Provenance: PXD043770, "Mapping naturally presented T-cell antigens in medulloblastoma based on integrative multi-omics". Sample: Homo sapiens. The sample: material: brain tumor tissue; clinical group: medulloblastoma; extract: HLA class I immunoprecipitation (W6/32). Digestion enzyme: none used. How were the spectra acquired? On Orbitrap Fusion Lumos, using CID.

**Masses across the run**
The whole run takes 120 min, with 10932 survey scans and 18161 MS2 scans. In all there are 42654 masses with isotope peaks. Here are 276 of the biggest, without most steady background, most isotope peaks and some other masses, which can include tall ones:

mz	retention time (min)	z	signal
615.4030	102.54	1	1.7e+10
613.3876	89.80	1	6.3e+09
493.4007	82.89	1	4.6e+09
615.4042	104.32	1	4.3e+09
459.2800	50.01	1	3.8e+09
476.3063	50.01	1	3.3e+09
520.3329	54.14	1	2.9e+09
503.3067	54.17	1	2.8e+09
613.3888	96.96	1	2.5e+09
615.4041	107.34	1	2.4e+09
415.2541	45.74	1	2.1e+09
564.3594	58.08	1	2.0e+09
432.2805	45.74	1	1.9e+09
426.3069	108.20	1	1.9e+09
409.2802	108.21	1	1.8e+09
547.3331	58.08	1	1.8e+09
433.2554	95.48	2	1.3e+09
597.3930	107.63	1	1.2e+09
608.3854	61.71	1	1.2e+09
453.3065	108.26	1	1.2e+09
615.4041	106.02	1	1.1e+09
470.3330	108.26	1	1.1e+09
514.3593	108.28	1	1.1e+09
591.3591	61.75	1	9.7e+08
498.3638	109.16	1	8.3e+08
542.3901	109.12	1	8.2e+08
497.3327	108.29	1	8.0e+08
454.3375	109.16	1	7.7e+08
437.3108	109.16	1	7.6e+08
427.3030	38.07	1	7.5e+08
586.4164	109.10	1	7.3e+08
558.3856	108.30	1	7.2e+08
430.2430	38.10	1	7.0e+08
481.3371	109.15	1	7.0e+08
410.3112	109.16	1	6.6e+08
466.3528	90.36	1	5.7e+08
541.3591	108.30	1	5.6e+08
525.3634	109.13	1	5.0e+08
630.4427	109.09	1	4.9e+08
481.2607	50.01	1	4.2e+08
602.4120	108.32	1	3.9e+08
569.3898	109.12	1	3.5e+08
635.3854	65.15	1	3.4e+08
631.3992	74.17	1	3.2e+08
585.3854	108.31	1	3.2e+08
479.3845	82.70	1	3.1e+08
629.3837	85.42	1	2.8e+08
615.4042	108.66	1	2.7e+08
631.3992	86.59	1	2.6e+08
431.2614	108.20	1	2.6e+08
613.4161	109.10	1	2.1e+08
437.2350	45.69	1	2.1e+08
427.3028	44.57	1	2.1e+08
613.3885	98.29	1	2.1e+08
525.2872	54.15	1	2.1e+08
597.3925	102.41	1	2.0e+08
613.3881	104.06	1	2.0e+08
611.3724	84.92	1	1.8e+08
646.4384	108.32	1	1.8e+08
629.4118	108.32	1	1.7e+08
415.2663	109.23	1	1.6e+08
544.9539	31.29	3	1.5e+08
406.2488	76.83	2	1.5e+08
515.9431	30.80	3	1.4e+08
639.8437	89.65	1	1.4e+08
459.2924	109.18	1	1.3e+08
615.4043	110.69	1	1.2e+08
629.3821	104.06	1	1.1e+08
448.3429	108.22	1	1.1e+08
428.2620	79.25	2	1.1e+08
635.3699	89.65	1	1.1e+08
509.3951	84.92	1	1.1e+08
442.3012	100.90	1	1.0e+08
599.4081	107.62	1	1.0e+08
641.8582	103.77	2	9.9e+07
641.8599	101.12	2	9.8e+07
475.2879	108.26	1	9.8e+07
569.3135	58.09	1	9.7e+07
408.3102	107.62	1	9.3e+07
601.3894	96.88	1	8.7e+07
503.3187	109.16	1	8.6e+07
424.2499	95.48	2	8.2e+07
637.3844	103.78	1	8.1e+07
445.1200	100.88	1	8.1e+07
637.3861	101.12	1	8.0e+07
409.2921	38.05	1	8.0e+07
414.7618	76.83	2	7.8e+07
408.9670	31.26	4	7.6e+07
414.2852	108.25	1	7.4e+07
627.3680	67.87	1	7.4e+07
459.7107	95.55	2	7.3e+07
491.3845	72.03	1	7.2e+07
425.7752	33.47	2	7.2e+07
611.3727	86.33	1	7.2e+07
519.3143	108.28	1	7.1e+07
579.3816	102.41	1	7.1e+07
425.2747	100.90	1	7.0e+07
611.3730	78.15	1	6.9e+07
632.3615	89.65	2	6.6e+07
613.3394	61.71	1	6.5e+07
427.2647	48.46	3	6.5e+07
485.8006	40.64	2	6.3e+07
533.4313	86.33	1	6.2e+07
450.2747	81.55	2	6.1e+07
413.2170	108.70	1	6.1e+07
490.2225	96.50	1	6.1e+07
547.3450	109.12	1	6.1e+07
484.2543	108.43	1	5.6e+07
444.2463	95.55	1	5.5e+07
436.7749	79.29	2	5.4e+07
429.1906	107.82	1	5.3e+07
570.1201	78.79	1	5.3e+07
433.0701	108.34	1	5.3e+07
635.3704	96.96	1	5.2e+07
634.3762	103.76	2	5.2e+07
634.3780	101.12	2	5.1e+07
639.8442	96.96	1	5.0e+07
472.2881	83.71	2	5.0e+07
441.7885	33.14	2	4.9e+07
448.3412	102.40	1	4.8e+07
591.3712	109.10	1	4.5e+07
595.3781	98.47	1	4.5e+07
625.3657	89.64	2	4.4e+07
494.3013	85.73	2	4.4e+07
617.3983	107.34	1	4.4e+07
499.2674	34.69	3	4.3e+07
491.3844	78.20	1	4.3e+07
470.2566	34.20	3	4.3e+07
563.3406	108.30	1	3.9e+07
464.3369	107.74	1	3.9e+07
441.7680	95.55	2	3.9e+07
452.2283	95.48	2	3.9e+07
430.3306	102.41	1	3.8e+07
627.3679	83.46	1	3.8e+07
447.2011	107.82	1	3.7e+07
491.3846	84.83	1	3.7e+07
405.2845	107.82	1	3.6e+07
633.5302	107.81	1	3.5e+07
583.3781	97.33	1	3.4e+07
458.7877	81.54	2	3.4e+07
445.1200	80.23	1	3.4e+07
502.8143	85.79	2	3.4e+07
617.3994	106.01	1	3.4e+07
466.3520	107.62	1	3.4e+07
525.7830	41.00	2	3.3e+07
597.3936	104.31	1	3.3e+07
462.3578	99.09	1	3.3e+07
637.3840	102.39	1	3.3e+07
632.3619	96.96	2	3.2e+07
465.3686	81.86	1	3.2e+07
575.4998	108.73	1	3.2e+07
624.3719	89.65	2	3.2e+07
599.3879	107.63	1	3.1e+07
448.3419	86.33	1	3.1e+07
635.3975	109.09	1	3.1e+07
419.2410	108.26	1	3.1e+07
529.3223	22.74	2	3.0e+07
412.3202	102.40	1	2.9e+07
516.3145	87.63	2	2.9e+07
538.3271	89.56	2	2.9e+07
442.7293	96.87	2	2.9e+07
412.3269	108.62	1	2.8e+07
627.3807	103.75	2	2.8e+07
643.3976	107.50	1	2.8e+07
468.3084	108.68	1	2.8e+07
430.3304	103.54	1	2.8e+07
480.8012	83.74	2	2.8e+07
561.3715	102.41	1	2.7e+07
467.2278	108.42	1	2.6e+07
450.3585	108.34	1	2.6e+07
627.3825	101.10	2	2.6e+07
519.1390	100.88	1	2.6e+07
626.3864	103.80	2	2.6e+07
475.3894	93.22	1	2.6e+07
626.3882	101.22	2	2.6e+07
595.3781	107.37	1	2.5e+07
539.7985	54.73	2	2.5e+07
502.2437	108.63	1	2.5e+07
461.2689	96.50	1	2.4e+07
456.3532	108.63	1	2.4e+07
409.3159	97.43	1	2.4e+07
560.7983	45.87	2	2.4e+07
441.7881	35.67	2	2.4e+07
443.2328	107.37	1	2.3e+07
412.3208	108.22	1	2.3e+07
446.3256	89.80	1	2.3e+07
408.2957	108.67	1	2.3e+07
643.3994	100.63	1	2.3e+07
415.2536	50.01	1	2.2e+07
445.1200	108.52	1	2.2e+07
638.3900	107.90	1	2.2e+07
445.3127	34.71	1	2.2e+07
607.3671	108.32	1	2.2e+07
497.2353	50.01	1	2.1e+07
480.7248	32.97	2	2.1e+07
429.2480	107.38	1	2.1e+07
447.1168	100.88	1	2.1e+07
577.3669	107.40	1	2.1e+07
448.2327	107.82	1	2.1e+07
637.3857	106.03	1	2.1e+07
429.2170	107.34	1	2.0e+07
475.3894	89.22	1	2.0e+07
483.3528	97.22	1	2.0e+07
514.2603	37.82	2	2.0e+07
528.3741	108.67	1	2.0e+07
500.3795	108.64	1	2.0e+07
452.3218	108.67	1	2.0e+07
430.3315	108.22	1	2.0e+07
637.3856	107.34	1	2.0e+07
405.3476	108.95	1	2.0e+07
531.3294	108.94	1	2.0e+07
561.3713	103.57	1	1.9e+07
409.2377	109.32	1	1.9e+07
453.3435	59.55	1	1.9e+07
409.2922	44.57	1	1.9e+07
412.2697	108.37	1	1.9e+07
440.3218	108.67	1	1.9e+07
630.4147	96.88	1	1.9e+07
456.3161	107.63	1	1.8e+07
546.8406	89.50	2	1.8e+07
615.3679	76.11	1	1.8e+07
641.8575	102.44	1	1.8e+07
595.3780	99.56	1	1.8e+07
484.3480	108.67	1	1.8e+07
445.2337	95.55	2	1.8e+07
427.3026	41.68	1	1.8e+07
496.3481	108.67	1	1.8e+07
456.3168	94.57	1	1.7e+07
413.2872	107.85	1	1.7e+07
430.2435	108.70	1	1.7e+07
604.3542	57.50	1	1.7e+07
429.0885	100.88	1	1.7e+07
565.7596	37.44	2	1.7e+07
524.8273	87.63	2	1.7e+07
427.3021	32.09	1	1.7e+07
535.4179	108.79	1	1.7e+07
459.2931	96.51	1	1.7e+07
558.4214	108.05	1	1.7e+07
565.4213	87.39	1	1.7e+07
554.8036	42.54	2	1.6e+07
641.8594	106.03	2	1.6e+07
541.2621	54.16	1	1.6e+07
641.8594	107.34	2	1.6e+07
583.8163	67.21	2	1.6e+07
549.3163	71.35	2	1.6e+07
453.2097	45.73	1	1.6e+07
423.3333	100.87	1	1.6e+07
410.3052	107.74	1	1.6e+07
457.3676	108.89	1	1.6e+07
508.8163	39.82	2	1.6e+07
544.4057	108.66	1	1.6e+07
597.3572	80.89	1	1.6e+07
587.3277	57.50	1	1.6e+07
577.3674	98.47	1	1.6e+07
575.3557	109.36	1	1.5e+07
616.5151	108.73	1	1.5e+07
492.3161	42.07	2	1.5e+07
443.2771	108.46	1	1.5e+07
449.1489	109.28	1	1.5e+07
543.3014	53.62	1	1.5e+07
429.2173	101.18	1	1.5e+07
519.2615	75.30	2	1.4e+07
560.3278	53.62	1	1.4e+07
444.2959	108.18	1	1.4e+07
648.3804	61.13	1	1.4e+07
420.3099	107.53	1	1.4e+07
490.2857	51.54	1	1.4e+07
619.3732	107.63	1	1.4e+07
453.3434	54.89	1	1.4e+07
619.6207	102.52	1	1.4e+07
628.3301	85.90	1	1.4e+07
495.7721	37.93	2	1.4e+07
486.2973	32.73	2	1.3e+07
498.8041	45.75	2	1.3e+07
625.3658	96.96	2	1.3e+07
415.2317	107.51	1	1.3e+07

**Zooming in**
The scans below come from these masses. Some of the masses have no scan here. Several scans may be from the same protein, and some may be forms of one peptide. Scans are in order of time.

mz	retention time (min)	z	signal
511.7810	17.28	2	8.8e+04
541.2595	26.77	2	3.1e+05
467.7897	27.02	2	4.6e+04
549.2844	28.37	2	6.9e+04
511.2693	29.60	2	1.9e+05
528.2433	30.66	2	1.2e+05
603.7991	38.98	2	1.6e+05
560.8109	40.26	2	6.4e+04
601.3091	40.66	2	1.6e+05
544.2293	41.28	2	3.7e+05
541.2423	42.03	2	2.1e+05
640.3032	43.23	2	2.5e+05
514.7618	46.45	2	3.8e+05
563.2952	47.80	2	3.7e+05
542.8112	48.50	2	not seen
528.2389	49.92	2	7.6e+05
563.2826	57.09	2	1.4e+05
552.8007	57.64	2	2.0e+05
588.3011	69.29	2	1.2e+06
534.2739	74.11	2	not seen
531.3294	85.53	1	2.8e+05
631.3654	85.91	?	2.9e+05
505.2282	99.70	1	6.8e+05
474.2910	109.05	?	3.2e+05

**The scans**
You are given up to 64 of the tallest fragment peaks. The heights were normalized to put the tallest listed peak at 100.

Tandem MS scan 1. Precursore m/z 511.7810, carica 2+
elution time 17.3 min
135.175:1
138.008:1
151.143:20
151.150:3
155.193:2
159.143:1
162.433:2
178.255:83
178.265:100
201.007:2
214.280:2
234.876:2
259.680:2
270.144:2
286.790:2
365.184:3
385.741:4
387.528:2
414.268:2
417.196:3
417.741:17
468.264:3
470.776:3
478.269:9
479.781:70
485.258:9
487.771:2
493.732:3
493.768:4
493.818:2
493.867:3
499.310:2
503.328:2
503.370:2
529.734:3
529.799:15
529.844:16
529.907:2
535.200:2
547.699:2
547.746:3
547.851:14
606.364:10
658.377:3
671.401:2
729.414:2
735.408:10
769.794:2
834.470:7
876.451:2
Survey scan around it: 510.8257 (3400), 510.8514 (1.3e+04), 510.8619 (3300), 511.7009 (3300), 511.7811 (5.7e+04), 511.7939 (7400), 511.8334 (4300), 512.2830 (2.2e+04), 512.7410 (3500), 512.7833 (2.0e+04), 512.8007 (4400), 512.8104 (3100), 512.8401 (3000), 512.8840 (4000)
What each peak is: 479.781 [precursor-64(2+)], 417.741 [y7(2+)], 735.408 [y6], 606.364 [y5], 478.269 [y4], 834.470 [y7], 385.741 [y7-64(2+)], 468.264 [y8(2+)], 658.377 [b6], 365.184 [y3], 417.196 [b4], 270.144 [b3-18], 876.451 [b8], 729.414 [b7], 414.268 [y4-64]
Likeliest peptide: STVEKIAM[Oxidation]K
Confidence: 0.99
Runners-up: nothing close
From: SEC14-like protein 1 (SEC14L1, Q92503)

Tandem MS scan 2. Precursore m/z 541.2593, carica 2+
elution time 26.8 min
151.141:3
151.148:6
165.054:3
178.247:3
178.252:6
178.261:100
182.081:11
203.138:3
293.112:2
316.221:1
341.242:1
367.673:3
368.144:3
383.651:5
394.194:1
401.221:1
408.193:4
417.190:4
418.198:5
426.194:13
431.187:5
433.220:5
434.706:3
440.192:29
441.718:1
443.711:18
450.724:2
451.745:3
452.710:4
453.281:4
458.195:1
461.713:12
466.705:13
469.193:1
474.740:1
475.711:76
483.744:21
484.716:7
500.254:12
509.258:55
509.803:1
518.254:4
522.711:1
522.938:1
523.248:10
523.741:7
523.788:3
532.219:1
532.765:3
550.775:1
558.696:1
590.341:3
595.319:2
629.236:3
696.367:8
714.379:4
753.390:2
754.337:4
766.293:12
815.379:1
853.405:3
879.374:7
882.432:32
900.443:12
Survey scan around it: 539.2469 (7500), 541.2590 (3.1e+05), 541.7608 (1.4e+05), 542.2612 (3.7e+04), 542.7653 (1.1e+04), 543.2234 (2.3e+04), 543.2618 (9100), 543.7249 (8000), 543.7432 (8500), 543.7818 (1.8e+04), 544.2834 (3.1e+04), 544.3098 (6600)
What each peak is: 475.711 [b8(2+)], 509.258 [precursor-64(2+)], 440.192 [b7(2+)], 483.744 [y8(2+)], 466.705 [b8-18(2+)], 766.293 [b6], 879.374 [b7], 383.651 [b6(2+)], 431.187 [b7-18(2+)], 433.220 [y7(2+)], 453.281 [y4], 590.341 [y5], 629.236 [b5], 203.138 [y2], 451.745 [y8-64(2+)], 815.379 [b7-64], 474.740 [y8-18(2+)], 316.221 [y3], 401.221 [y7-64(2+)]
Likeliest peptide: DTM[Oxidation]QHHLAL
Confidence: 0.99
Runners-up: nothing close
From: Microtubule-associated protein 1B (MAP1B, P46821)
Likely interfering peptide: EVVRETGEY, charge 2, m/z 541.26; its peaks: 182.081 [y1], 368.144 [y3], 469.193 [y4], 714.379 [b6], 754.337 [y6], 853.405 [y7], 900.443 [b8]

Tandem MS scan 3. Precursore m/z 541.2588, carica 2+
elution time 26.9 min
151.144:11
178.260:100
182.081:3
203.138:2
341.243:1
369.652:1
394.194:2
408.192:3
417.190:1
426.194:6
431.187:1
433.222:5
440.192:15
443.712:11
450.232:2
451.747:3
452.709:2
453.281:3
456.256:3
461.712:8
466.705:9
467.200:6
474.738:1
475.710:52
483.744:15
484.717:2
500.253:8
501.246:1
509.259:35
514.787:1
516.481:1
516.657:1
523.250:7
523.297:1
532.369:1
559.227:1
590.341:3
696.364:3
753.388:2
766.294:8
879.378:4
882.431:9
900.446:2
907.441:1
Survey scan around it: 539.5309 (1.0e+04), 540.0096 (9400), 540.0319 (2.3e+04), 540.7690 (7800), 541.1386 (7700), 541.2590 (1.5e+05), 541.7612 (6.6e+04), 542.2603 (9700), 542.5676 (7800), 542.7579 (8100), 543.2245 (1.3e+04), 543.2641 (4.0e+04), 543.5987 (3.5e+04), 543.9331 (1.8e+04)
Same precursor as scan 2 and at about the same time. The peaks in common include scan 2's b7, b7(2+), b8(2+), y2, y4, y5, y7(2+) and y8(2+).
What each peak is: 475.710 [b8(2+)], 509.259 [precursor-64(2+)], 483.744 [y8(2+)], 440.192 [b7(2+)], 466.705 [b8-18(2+)], 766.294 [b6], 467.200 [b8-17(2+)], 433.222 [y7(2+)], 879.378 [b7], 590.341 [y5], 453.281 [y4], 451.747 [y8-64(2+)], 203.138 [y2], 431.187 [b7-18(2+)], 474.738 [y8-18(2+)]
Likeliest peptide: DTM[Oxidation]QHHLAL
Confidence: 0.99
Runners-up: nothing close
From: Microtubule-associated protein 1B (MAP1B, P46821)

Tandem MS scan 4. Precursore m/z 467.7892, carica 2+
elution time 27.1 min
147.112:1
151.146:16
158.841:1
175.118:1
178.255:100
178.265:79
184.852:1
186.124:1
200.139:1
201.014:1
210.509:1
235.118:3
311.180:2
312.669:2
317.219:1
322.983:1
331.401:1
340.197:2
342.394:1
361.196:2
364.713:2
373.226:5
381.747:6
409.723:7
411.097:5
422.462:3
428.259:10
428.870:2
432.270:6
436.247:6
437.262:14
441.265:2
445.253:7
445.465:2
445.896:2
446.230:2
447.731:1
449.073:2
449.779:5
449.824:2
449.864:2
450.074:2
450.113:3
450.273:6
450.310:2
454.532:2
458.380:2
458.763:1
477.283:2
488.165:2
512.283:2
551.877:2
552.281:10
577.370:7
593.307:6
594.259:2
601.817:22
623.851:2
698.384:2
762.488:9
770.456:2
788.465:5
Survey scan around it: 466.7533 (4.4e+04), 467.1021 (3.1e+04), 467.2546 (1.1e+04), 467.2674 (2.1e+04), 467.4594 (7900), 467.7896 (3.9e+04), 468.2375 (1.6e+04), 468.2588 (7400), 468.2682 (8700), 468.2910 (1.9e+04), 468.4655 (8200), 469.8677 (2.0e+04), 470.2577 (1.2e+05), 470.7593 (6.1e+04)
What each peak is: 762.488 [y7], 577.370 [y5], 432.270 [y8(2+)], 381.747 [y7(2+)], 788.465 [b8], 770.456 [b8-18], 340.197 [b4-18], 317.219 [y3], 147.112 [y1]
Likeliest peptide: ATGKLFAVK
Confidence: 0.90
Runners-up: nothing close
From: Calcium/calmodulin-dependent protein kinase type 1D (CAMK1D, Q8IU85)

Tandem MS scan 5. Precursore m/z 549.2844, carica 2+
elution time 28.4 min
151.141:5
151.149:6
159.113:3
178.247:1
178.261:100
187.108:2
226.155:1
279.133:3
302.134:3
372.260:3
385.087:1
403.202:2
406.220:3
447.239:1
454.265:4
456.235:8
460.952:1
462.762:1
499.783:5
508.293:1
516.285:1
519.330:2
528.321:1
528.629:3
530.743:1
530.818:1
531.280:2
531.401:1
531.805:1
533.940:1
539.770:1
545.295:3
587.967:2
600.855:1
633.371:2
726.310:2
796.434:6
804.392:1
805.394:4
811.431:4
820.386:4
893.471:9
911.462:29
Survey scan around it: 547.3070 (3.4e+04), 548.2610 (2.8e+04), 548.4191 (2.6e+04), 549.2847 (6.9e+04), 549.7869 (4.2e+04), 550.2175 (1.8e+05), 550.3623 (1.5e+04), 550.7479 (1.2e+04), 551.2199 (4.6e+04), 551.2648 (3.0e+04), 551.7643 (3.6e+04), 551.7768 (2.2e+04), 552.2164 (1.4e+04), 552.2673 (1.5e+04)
What each peak is: 911.462 [y7], 456.235 [y7(2+)], 796.434 [y6], 302.134 [b3], 372.260 [y3], 159.113 [a2], 633.371 [y5], 726.310 [b6], 187.108 [b2], 519.330 [y4]
Likeliest peptide: SVDYNFPKK
Confidence: 0.99
Runners-up: nothing close
From: Synaptotagmin-11 (SYT11, Q9BT88)

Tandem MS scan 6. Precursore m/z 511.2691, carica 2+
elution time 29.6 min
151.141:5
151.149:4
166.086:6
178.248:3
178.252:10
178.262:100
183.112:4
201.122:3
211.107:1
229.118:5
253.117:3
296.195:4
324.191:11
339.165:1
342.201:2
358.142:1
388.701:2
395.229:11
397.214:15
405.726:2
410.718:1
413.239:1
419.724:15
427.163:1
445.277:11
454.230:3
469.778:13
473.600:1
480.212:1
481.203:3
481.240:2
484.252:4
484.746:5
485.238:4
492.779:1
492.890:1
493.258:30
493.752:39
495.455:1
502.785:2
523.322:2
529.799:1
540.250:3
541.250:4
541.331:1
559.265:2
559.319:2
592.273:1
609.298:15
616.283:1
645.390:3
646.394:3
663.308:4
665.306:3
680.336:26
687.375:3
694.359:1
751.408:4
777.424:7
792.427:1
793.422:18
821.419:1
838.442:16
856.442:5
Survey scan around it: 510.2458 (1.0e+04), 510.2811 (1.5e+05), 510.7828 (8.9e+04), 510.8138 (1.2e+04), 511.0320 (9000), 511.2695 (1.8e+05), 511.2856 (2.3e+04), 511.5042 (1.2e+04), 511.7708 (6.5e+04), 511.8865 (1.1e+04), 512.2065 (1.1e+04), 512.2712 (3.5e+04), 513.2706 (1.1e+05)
What each peak is: 680.336 [y6], 793.422 [y7], 838.442 [b8-18], 419.724 [b8-18(2+)], 397.214 [y7(2+)], 609.298 [y5], 324.191 [b3-18], 395.229 [b4-18], 166.086 [y1], 229.118 [b2], 856.442 [b8], 663.308 [y6-17], 751.408 [b7-18], 201.122 [a2], 253.117 [y2], 481.203 [y4], 523.322 [b5-18], 388.701 [y7-17(2+)], 342.201 [b3], 592.273 [y5-17], 541.331 [b5], 413.239 [b4], 211.107 [b2-18]
Likeliest peptide: EVIAKNNSF
Confidence: 0.99
Runners-up: nothing close
From: DNA mismatch repair protein Msh2 (MSH2, P43246)

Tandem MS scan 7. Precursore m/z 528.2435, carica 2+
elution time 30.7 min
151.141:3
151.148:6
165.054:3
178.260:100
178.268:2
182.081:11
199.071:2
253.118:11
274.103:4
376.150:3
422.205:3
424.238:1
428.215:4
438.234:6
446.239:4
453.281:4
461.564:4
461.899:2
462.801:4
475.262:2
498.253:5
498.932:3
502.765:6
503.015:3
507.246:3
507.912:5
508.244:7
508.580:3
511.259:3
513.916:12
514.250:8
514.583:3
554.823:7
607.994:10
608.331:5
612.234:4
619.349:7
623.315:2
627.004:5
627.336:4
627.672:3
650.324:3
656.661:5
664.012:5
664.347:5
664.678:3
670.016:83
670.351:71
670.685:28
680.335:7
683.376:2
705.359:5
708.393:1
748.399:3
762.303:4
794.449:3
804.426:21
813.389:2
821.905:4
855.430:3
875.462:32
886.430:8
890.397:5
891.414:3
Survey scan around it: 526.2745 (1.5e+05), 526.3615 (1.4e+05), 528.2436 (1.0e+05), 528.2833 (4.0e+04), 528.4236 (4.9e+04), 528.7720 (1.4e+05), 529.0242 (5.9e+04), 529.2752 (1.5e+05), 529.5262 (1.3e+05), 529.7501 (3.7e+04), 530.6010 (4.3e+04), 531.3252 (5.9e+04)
What each peak is: 680.335 [y7], 890.397 [b9], 762.303 [b8], 376.150 [b3], 422.205 [y8(2+)], 623.315 [y6]
Likeliest peptide: DPYGSGGQKF
Confidence: 0.90
Runners-up: nothing close
From: Splicing factor, proline- and glutamine-rich (SFPQ, P23246)

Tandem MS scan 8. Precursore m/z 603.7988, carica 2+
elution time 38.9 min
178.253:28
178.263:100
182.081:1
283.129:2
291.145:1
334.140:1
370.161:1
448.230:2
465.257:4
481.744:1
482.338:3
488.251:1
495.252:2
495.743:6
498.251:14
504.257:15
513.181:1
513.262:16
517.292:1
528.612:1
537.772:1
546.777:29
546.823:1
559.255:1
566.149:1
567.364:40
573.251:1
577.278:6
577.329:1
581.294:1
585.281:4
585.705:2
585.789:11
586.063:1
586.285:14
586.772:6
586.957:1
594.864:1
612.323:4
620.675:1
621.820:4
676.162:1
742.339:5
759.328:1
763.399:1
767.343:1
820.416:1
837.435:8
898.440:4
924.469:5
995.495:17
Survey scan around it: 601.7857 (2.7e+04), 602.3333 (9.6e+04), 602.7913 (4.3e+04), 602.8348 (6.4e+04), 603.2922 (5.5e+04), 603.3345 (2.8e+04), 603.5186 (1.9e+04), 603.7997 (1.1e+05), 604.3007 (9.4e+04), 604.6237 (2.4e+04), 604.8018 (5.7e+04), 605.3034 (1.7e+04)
What each peak is: 546.777 [y9(2+)], 995.495 [y8], 513.262 [b9(2+)], 504.257 [b9-18(2+)], 498.251 [y8(2+)], 837.435 [b7], 742.339 [y6], 924.469 [b8], 612.323 [b5], 465.257 [b4], 898.440 [y7], 448.230 [b4-17], 283.129 [y2], 291.145 [b3-18], 820.416 [b7-17], 537.772 [y9-18(2+)], 182.081 [y1], 370.161 [y3]
Likeliest peptide: NPPRFPQSTY
Confidence: 0.99
Runners-up: nothing close
From: Cadherin-6 (CDH6, P55285) (or a close relative)

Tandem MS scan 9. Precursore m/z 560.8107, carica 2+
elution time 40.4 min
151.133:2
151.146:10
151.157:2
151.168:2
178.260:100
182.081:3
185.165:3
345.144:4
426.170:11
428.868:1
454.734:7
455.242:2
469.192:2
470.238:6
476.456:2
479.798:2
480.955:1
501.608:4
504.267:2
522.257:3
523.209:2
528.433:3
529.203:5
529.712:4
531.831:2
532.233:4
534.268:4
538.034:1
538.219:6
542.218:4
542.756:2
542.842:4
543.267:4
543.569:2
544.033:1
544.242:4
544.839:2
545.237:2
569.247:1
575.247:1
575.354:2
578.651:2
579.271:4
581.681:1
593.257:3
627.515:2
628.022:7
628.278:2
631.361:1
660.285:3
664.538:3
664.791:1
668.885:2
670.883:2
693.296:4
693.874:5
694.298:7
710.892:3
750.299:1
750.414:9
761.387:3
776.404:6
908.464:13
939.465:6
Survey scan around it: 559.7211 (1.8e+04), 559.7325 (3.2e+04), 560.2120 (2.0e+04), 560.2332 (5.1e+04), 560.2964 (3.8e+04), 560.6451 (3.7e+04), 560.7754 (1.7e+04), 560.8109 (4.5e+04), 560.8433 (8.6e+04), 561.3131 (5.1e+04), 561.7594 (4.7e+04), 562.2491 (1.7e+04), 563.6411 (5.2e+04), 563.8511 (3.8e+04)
What each peak is: 908.464 [y7], 750.414 [b6], 454.734 [y7(2+)], 534.268 [y4], 761.387 [y6], 185.165 [a2], 504.267 [y8(2+)]
Likeliest peptide: IVFNIYHSK
Confidence: 0.90
Runners-up: nothing close
From: SEC14-like protein 1 (SEC14L1, Q92503)

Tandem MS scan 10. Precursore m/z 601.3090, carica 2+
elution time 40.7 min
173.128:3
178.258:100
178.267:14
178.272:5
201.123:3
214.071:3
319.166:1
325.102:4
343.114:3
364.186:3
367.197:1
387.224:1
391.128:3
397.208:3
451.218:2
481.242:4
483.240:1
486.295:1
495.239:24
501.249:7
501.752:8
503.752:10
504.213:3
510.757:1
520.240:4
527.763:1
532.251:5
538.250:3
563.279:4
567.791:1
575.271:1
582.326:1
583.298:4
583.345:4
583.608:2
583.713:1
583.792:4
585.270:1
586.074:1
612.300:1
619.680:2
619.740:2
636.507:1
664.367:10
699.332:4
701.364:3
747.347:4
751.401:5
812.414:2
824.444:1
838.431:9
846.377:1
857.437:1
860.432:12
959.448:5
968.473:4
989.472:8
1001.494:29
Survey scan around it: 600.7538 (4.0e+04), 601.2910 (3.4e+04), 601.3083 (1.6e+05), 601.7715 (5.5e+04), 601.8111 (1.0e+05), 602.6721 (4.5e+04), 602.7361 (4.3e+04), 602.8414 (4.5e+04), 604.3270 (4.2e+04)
What each peak is: 1001.494 [y9], 664.367 [y6], 838.431 [y8], 501.752 [y9(2+) 13C], 501.249 [y9(2+)], 751.401 [y7], 520.240 [b5-18], 968.473 [b9], 201.123 [b2], 173.128 [a2], 538.250 [b5], 397.208 [y3], 364.186 [b3], 451.218 [b4], 367.197 [y7-18(2+)]
Likeliest peptide: SIYSSPGLYSK
Confidence: 0.99
Runners-up: nothing close
From: Fermitin family homolog 2 (FERMT2, Q96AC1)

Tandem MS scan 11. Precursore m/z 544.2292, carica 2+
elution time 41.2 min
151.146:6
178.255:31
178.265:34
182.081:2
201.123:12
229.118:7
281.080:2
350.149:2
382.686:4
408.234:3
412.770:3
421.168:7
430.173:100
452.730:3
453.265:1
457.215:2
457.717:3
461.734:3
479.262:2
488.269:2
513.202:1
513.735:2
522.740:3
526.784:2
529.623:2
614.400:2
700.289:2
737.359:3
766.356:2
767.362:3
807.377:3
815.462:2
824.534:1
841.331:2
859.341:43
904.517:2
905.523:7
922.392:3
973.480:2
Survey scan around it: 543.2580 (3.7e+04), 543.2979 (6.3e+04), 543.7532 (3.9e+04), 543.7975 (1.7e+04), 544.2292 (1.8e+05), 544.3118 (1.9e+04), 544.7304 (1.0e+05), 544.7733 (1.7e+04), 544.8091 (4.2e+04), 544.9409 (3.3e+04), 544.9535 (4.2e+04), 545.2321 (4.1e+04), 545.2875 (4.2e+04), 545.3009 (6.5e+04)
What each peak is: 430.173 [y7(2+)], 859.341 [y7], 201.123 [a2], 229.118 [b2], 421.168 [y7-18(2+)], 807.377 [b7], 281.080 [y2], 841.331 [y7-18]
Likeliest peptide: DIPAHWSDM[Oxidation]
Confidence: 0.90
Runners-up: nothing close
From: Protein mono-ADP-ribosyltransferase PARP14 (PARP14, Q460N5)

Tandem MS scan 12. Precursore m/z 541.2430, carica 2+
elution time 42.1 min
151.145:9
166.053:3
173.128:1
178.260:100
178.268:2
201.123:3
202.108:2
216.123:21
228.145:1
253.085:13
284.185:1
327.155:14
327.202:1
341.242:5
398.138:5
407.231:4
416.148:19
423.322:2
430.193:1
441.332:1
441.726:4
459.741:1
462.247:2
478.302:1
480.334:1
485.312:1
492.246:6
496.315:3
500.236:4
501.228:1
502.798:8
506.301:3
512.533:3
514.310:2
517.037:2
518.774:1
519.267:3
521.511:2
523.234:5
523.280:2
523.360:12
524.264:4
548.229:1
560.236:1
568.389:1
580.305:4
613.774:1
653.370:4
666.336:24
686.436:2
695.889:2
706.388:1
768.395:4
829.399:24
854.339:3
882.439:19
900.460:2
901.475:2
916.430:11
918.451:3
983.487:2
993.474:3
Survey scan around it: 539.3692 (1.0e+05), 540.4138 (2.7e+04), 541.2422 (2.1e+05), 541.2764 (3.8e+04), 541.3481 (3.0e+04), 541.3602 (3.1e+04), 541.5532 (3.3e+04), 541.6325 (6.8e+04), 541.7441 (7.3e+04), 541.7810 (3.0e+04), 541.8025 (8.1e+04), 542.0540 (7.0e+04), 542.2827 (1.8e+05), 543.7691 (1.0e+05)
What each peak is: 666.336 [b6], 829.399 [b7], 416.148 [y3], 253.085 [y2], 916.430 [b8], 398.138 [y3-18], 166.053 [y1], 854.339 [y7], 519.267 [b5], 462.247 [b4], 228.145 [b2]
Likeliest peptide: ARFSGFYSM[Oxidation]
Confidence: 0.99
Runners-up: nothing close
From: Cysteine-rich motor neuron 1 protein (CRIM1, Q9NZV1)

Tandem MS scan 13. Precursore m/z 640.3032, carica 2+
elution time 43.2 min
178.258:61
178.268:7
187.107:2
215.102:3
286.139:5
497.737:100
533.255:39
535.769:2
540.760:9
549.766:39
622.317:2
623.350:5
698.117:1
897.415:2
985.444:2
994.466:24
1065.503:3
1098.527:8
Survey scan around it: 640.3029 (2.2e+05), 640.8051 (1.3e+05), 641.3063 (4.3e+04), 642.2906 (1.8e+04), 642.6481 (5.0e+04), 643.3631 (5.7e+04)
What each peak is: 497.737 [y8(2+)], 549.766 [b10(2+)], 533.255 [y9(2+)], 994.466 [y8], 540.760 [b10-18(2+)], 1098.527 [b10], 286.139 [b3], 1065.503 [y9], 215.102 [b2], 187.107 [a2], 897.415 [y7], 985.444 [b9]
Likeliest peptide: DVAPPRDM[Oxidation]SLY
Confidence: 0.99
Runners-up: nothing close
From: Microtubule-associated protein 1B (MAP1B, P46821)

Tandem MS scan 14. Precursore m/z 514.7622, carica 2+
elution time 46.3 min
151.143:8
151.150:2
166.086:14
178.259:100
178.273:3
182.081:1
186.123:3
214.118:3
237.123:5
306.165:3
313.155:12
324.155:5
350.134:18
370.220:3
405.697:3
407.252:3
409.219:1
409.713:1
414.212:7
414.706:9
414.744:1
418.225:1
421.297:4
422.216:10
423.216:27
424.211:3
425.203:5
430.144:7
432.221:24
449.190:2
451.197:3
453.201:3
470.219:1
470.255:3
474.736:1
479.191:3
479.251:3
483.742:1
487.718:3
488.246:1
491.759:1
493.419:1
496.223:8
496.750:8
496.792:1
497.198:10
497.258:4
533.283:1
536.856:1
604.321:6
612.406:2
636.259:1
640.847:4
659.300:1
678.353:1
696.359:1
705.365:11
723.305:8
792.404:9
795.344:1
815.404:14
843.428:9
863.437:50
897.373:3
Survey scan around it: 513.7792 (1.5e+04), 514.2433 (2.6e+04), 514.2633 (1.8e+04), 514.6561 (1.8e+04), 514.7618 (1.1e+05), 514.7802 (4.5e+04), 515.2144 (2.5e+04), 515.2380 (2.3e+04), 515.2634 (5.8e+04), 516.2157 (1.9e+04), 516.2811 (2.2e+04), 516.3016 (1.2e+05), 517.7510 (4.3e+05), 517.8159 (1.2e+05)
What each peak is: 863.437 [b8], 423.216 [b8-18(2+)], 432.221 [b8(2+)], 815.404 [y7], 166.086 [y1], 705.365 [b6], 792.404 [b7], 604.321 [b5], 237.123 [y2], 425.203 [y4], 324.155 [y3], 370.220 [b3], 186.123 [a2], 214.118 [b2], 659.300 [y6]
Likeliest peptide: NVRSFTSAF
Confidence: 0.99
Runners-up: nothing close
From: ATP-sensitive inward rectifier potassium channel 8 (KCNJ8, Q15842)

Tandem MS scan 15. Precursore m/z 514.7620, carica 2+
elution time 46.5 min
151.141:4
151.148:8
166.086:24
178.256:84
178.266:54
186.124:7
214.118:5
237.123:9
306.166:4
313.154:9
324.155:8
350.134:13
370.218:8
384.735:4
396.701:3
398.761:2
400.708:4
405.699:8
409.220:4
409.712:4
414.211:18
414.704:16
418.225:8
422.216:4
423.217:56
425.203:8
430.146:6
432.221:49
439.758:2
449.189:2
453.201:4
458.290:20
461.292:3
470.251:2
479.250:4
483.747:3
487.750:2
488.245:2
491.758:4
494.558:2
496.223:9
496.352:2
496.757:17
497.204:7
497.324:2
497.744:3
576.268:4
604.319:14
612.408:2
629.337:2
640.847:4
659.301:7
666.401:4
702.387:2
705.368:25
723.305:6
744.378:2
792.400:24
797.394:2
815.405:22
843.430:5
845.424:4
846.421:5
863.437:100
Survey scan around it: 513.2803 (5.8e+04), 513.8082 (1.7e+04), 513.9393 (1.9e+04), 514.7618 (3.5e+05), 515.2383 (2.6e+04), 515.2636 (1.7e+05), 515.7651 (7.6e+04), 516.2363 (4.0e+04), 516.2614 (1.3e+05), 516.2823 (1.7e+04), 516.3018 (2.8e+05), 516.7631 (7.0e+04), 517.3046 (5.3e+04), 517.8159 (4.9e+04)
The same precursor as scan 14 and at about the same time. The peaks in common include that scan's b8, b8(2+), y1, y2, y3, y4, y6 and y7.
What each peak is: 863.437 [b8], 423.217 [b8-18(2+)], 432.221 [b8(2+)], 705.368 [b6], 166.086 [y1], 792.400 [b7], 815.405 [y7], 604.319 [b5], 237.123 [y2], 370.218 [b3], 425.203 [y4], 324.155 [y3], 659.301 [y6], 186.124 [a2], 214.118 [b2], 845.424 [b8-18], 396.701 [b7(2+)], 797.394 [y7-18]
Likeliest peptide: NVRSFTSAF
Confidence: 0.99
Runners-up: nothing close
From: ATP-sensitive inward rectifier potassium channel 8 (KCNJ8, Q15842)

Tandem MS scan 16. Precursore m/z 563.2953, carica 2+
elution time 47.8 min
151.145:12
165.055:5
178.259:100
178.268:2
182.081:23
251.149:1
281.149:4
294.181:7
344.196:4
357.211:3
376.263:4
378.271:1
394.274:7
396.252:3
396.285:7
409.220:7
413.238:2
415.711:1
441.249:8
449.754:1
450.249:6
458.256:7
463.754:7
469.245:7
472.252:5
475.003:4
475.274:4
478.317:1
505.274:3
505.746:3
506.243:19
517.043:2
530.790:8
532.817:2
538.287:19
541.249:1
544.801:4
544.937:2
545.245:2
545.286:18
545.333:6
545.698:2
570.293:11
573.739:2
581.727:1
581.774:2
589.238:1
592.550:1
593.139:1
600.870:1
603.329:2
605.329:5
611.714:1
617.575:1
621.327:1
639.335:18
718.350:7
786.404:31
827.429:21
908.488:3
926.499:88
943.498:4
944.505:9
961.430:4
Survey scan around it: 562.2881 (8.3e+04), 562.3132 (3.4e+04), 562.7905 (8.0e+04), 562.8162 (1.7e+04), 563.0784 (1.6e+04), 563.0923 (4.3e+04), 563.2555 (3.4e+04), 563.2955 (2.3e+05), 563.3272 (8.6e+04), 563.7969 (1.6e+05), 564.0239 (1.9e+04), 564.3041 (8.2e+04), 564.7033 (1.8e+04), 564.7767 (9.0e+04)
What each peak is: 926.499 [b8-18], 786.404 [y6], 182.081 [y1], 827.429 [b7-18], 538.287 [y4], 639.335 [y5], 570.293 [b5-18], 944.505 [b8], 463.754 [b8-18(2+)], 469.245 [b4-18], 450.249 [y7(2+)], 281.149 [y2], 357.211 [KEV internal], 621.327 [y5-18]
Likeliest peptide: EPIFTKEVY
Confidence: 0.99
Runners-up: nothing close
From: Cadherin-6 (CDH6, P55285)

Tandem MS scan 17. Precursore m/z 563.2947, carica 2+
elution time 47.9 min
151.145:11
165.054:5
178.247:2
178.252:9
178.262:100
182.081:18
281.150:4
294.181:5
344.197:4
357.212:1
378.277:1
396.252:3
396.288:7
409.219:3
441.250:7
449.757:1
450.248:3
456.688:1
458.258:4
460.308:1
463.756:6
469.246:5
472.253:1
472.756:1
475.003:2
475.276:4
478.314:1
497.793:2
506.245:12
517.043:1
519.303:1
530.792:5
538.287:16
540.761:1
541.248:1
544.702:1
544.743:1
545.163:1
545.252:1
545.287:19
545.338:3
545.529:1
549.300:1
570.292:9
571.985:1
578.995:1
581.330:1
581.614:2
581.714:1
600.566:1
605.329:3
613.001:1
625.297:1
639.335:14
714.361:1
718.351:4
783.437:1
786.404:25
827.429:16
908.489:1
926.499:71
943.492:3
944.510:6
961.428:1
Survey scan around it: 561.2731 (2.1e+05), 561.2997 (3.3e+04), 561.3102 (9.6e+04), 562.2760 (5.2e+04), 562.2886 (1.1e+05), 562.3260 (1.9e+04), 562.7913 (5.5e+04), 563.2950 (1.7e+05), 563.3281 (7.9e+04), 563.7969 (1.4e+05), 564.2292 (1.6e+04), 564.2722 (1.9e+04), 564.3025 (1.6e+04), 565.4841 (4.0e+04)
Same precursor as scan 16 and at about the same time. The peaks in common include scan 16's b8, y1, y2, y4, y5, y6 and y7(2+).
What each peak is: 926.499 [b8-18], 786.404 [y6], 182.081 [y1], 538.287 [y4], 827.429 [b7-18], 639.335 [y5], 570.292 [b5-18], 463.756 [b8-18(2+)], 944.510 [b8], 469.246 [b4-18], 458.258 [TKEV internal], 281.150 [y2], 450.248 [y7(2+)], 472.756 [b8(2+)], 357.212 [KEV internal]
Likeliest peptide: EPIFTKEVY
Confidence: 0.99
Runners-up: nothing close
From: Cadherin-6 (CDH6, P55285)

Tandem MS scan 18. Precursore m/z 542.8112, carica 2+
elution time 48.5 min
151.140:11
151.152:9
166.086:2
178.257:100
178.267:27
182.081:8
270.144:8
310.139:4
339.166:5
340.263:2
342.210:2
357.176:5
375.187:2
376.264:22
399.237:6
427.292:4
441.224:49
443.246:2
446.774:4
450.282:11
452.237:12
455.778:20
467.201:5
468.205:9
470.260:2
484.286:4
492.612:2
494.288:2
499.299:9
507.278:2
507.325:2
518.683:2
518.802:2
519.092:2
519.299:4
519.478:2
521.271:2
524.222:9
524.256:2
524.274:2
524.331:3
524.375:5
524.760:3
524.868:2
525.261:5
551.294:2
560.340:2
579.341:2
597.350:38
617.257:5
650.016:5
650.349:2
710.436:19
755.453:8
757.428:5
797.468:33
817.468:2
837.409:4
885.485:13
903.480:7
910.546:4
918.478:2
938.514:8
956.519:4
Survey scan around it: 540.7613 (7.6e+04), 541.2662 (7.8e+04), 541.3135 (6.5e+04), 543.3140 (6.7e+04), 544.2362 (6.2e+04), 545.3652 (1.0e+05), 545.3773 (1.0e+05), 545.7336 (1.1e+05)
What each peak is: 597.350 [y4], 797.468 [y6], 455.778 [y7(2+)], 710.436 [y5], 450.282 [y3], 499.299 [y8(2+)], 938.514 [b8], 270.144 [b3-18], 399.237 [y6(2+)], 357.176 [b4-18], 910.546 [y7], 446.774 [y7-18(2+)], 579.341 [y4-18], 470.260 [b5-18], 375.187 [b4]
Likeliest peptide: SSLSLFFRK
Confidence: 0.99
Runners-up: nothing close
From: Retinoblastoma-like protein 2 (RBL2, Q08999)

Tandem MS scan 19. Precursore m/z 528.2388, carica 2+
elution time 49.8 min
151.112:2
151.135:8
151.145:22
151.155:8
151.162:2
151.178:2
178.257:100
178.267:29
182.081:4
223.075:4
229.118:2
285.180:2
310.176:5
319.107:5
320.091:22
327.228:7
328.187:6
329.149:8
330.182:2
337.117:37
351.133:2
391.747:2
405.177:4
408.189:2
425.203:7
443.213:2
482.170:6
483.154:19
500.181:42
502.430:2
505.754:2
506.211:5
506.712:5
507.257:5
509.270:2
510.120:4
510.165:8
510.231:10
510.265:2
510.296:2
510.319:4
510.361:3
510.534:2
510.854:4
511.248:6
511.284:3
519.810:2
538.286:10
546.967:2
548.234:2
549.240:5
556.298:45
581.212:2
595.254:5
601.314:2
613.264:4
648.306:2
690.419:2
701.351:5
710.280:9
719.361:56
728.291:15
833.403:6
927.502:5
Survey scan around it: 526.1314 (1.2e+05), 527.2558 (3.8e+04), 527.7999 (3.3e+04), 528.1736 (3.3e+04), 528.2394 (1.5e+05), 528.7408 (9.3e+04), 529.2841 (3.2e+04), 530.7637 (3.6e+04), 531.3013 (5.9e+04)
What each peak is: 719.361 [b6], 556.298 [b5], 500.181 [y4], 337.117 [y3], 320.091 [y3-17], 483.154 [y4-17], 728.291 [y6], 538.286 [b5-18], 710.280 [y6-18], 425.203 [b4-18], 328.187 [b3], 482.170 [y4-18], 833.403 [b7], 701.351 [b6-18], 310.176 [b3-18], 319.107 [y3-18], 223.075 [y2], 613.264 [y5], 229.118 [b2], 443.213 [b4]
Likeliest peptide: EVVDLYNGM[Oxidation]
Confidence: 0.99
Runners-up: nothing close
From: Collagen triple helix repeat-containing protein 1 (CTHRC1, Q96CG8)

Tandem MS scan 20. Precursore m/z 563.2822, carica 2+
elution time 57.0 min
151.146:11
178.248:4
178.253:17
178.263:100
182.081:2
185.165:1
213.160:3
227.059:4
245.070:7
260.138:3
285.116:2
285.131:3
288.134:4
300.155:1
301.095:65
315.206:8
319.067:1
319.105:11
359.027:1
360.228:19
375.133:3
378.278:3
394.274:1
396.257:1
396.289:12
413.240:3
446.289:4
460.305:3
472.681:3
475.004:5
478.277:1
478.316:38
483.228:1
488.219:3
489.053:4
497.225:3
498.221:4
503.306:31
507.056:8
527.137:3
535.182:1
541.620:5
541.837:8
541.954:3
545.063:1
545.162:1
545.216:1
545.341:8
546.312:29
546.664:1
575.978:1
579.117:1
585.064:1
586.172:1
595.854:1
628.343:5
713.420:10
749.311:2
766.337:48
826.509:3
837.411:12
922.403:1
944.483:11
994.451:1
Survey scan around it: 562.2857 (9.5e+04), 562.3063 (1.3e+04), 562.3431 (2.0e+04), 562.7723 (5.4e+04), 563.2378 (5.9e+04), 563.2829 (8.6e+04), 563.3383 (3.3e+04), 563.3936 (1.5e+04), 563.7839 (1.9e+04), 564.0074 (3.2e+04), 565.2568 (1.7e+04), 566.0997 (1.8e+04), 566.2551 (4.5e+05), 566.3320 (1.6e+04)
What each peak is: 766.337 [y7], 360.228 [b3], 944.483 [b9], 628.343 [b6], 498.221 [y4], 213.160 [b2], 182.081 [y1], 749.311 [y7-17], 185.165 [a2]
Likeliest peptide: VLFPGNSTQY
Confidence: 0.90
Runners-up: nothing close
From: Microtubule-associated protein 1B (MAP1B, P46821)

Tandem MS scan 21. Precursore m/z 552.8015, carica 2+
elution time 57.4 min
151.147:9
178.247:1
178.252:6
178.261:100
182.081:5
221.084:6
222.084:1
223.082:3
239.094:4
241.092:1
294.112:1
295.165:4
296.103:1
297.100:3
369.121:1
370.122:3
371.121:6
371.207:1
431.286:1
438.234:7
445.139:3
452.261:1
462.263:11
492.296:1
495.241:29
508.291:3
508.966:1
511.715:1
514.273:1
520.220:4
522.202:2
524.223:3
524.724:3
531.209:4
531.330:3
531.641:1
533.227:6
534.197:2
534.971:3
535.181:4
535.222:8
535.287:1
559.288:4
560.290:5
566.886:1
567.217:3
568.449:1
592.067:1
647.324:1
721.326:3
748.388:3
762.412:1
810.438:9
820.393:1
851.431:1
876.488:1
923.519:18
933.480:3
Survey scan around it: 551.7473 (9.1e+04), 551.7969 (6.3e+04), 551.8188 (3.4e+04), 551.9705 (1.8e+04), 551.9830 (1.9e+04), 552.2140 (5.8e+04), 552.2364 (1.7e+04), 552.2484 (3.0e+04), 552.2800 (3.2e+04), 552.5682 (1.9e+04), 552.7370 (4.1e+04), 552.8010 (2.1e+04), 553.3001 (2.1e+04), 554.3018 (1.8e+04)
What each peak is: 923.519 [b8], 462.263 [b8(2+)], 810.438 [b7], 182.081 [y1], 295.165 [y2], 748.388 [y6], 876.488 [y7]
Likeliest peptide: DLKPENLLY
Confidence: 0.80
Runners-up: DLKPENILY [0.10]
From: Calcium/calmodulin-dependent protein kinase type 1D (CAMK1D, Q8IU85) (or a close relative)

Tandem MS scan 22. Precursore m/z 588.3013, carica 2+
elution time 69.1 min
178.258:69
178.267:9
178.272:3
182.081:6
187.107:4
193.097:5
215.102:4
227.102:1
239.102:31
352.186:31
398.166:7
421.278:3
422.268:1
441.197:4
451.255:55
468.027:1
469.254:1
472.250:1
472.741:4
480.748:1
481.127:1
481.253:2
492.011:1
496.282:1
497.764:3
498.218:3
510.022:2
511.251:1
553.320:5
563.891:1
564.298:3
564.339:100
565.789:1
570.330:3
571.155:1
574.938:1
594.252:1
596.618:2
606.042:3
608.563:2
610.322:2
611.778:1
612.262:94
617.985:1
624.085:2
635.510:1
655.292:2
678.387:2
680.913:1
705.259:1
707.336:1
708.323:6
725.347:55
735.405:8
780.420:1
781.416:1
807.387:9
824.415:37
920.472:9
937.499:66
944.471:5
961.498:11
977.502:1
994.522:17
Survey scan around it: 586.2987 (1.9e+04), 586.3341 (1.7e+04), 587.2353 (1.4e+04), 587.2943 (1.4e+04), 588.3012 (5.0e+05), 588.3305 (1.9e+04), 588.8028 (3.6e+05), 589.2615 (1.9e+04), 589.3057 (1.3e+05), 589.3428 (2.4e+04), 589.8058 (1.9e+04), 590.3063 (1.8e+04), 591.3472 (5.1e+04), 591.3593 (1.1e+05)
What each peak is: 564.339 [y5], 612.262 [b6], 937.499 [b9], 451.255 [y4], 725.347 [b7], 824.415 [b8], 239.102 [y2], 352.186 [y3], 994.522 [b10], 961.498 [y9], 807.387 [b8-17], 920.472 [b9-17], 735.405 [y7], 398.166 [PEGN internal], 182.081 [y1], 708.323 [b7-17], 944.471 [y9-17], 441.197 [b4], 187.107 [a2], 215.102 [b2], 498.218 [b5], 678.387 [y6], 610.322 [PEGNIV internal], 977.502 [b10-17], 594.252 [b6-18], 511.251 [PEGNI internal], 227.102 [PE internal], 707.336 [b7-18]
Likeliest peptide: DVPEGNIVIGY
Confidence: 0.99
Runners-up: nothing close
From: Fibronectin type III domain-containing protein 4 (FNDC4, Q9H6D8)

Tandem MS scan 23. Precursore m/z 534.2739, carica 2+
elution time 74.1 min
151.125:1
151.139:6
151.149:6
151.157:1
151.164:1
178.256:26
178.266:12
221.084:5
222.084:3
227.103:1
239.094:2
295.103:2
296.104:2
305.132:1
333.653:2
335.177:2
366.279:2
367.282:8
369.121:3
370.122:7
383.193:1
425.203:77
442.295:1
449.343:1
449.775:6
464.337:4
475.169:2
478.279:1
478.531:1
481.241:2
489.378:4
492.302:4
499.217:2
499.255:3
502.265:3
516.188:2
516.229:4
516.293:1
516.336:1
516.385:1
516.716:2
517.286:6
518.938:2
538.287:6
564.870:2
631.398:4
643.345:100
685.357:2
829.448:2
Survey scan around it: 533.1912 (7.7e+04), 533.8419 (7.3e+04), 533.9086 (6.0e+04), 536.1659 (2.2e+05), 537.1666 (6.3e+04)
What each peak is: 643.345 [b6], 425.203 [y4], 538.287 [y5], 685.357 [y6], 829.448 [b8], 383.193 [b4], 227.103 [PE internal]
Likeliest peptide: GVPEFISVGY
Confidence: 0.90
Runners-up: nothing close
From: Major histocompatibility complex class I-related protein 1 (MR1, Q95460)

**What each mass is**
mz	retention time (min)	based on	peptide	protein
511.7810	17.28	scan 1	STVEKIAM[Oxidation]K	SEC14L1
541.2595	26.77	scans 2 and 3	DTM[Oxidation]QHHLAL	MAP1B
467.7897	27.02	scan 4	ATGKLFAVK	CAMK1D
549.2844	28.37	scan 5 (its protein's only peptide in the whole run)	SVDYNFPKK	SYT11 (rests on one peptide)
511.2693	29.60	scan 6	EVIAKNNSF	MSH2
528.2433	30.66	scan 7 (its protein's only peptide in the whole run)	DPYGSGGQKF	SFPQ (rests on one peptide)
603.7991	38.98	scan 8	NPPRFPQSTY	CDH6 (or a close relative)
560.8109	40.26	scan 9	IVFNIYHSK	SEC14L1
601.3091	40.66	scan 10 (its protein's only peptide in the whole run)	SIYSSPGLYSK	FERMT2 (rests on one peptide)
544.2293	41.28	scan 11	DIPAHWSDM[Oxidation]	PARP14
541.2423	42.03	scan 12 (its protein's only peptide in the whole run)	ARFSGFYSM[Oxidation]	CRIM1 (rests on one peptide)
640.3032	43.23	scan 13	DVAPPRDM[Oxidation]SLY	MAP1B
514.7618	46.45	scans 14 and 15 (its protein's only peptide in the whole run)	NVRSFTSAF	KCNJ8 (rests on one peptide)
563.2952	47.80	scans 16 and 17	EPIFTKEVY	CDH6
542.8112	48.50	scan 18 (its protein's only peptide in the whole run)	SSLSLFFRK	RBL2 (rests on one peptide)
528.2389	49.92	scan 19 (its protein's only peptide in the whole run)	EVVDLYNGM[Oxidation]	CTHRC1 (rests on one peptide)
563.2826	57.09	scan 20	VLFPGNSTQY	MAP1B
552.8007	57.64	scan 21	DLKPENLLY (I or L uncertain)	CAMK1D (or a close relative)
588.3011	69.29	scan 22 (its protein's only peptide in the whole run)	DVPEGNIVIGY	FNDC4 (rests on one peptide)
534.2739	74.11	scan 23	GVPEFISVGY	MR1
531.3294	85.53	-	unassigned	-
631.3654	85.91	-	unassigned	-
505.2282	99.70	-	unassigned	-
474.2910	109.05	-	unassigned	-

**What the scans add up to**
- Scans 1 and 9: 2 peptides of SEC14-like protein 1 (SEC14L1, Q92503). These scans cover residues 142-150 and 560-568 of its 715 residues.
- Scans 2, 3, 13 and 20: 3 peptides of Microtubule-associated protein 1B (MAP1B, P46821). These scans cover residues 487-496, 1752-1762 and 1839-1847 of its 2468 residues.
- Scans 4 and 21: 2 peptides of Calcium/calmodulin-dependent protein kinase type 1D (CAMK1D, Q8IU85). These scans cover residues 44-52 and 144-152 of its 385 residues. 1 of the peptides could also come from a close relative.
- Scans 8, 16 and 17: 2 peptides of Cadherin-6 (CDH6, P55285). These scans cover residues 156-164 and 264-273 of its 790 residues. 1 of the peptides could also come from a close relative.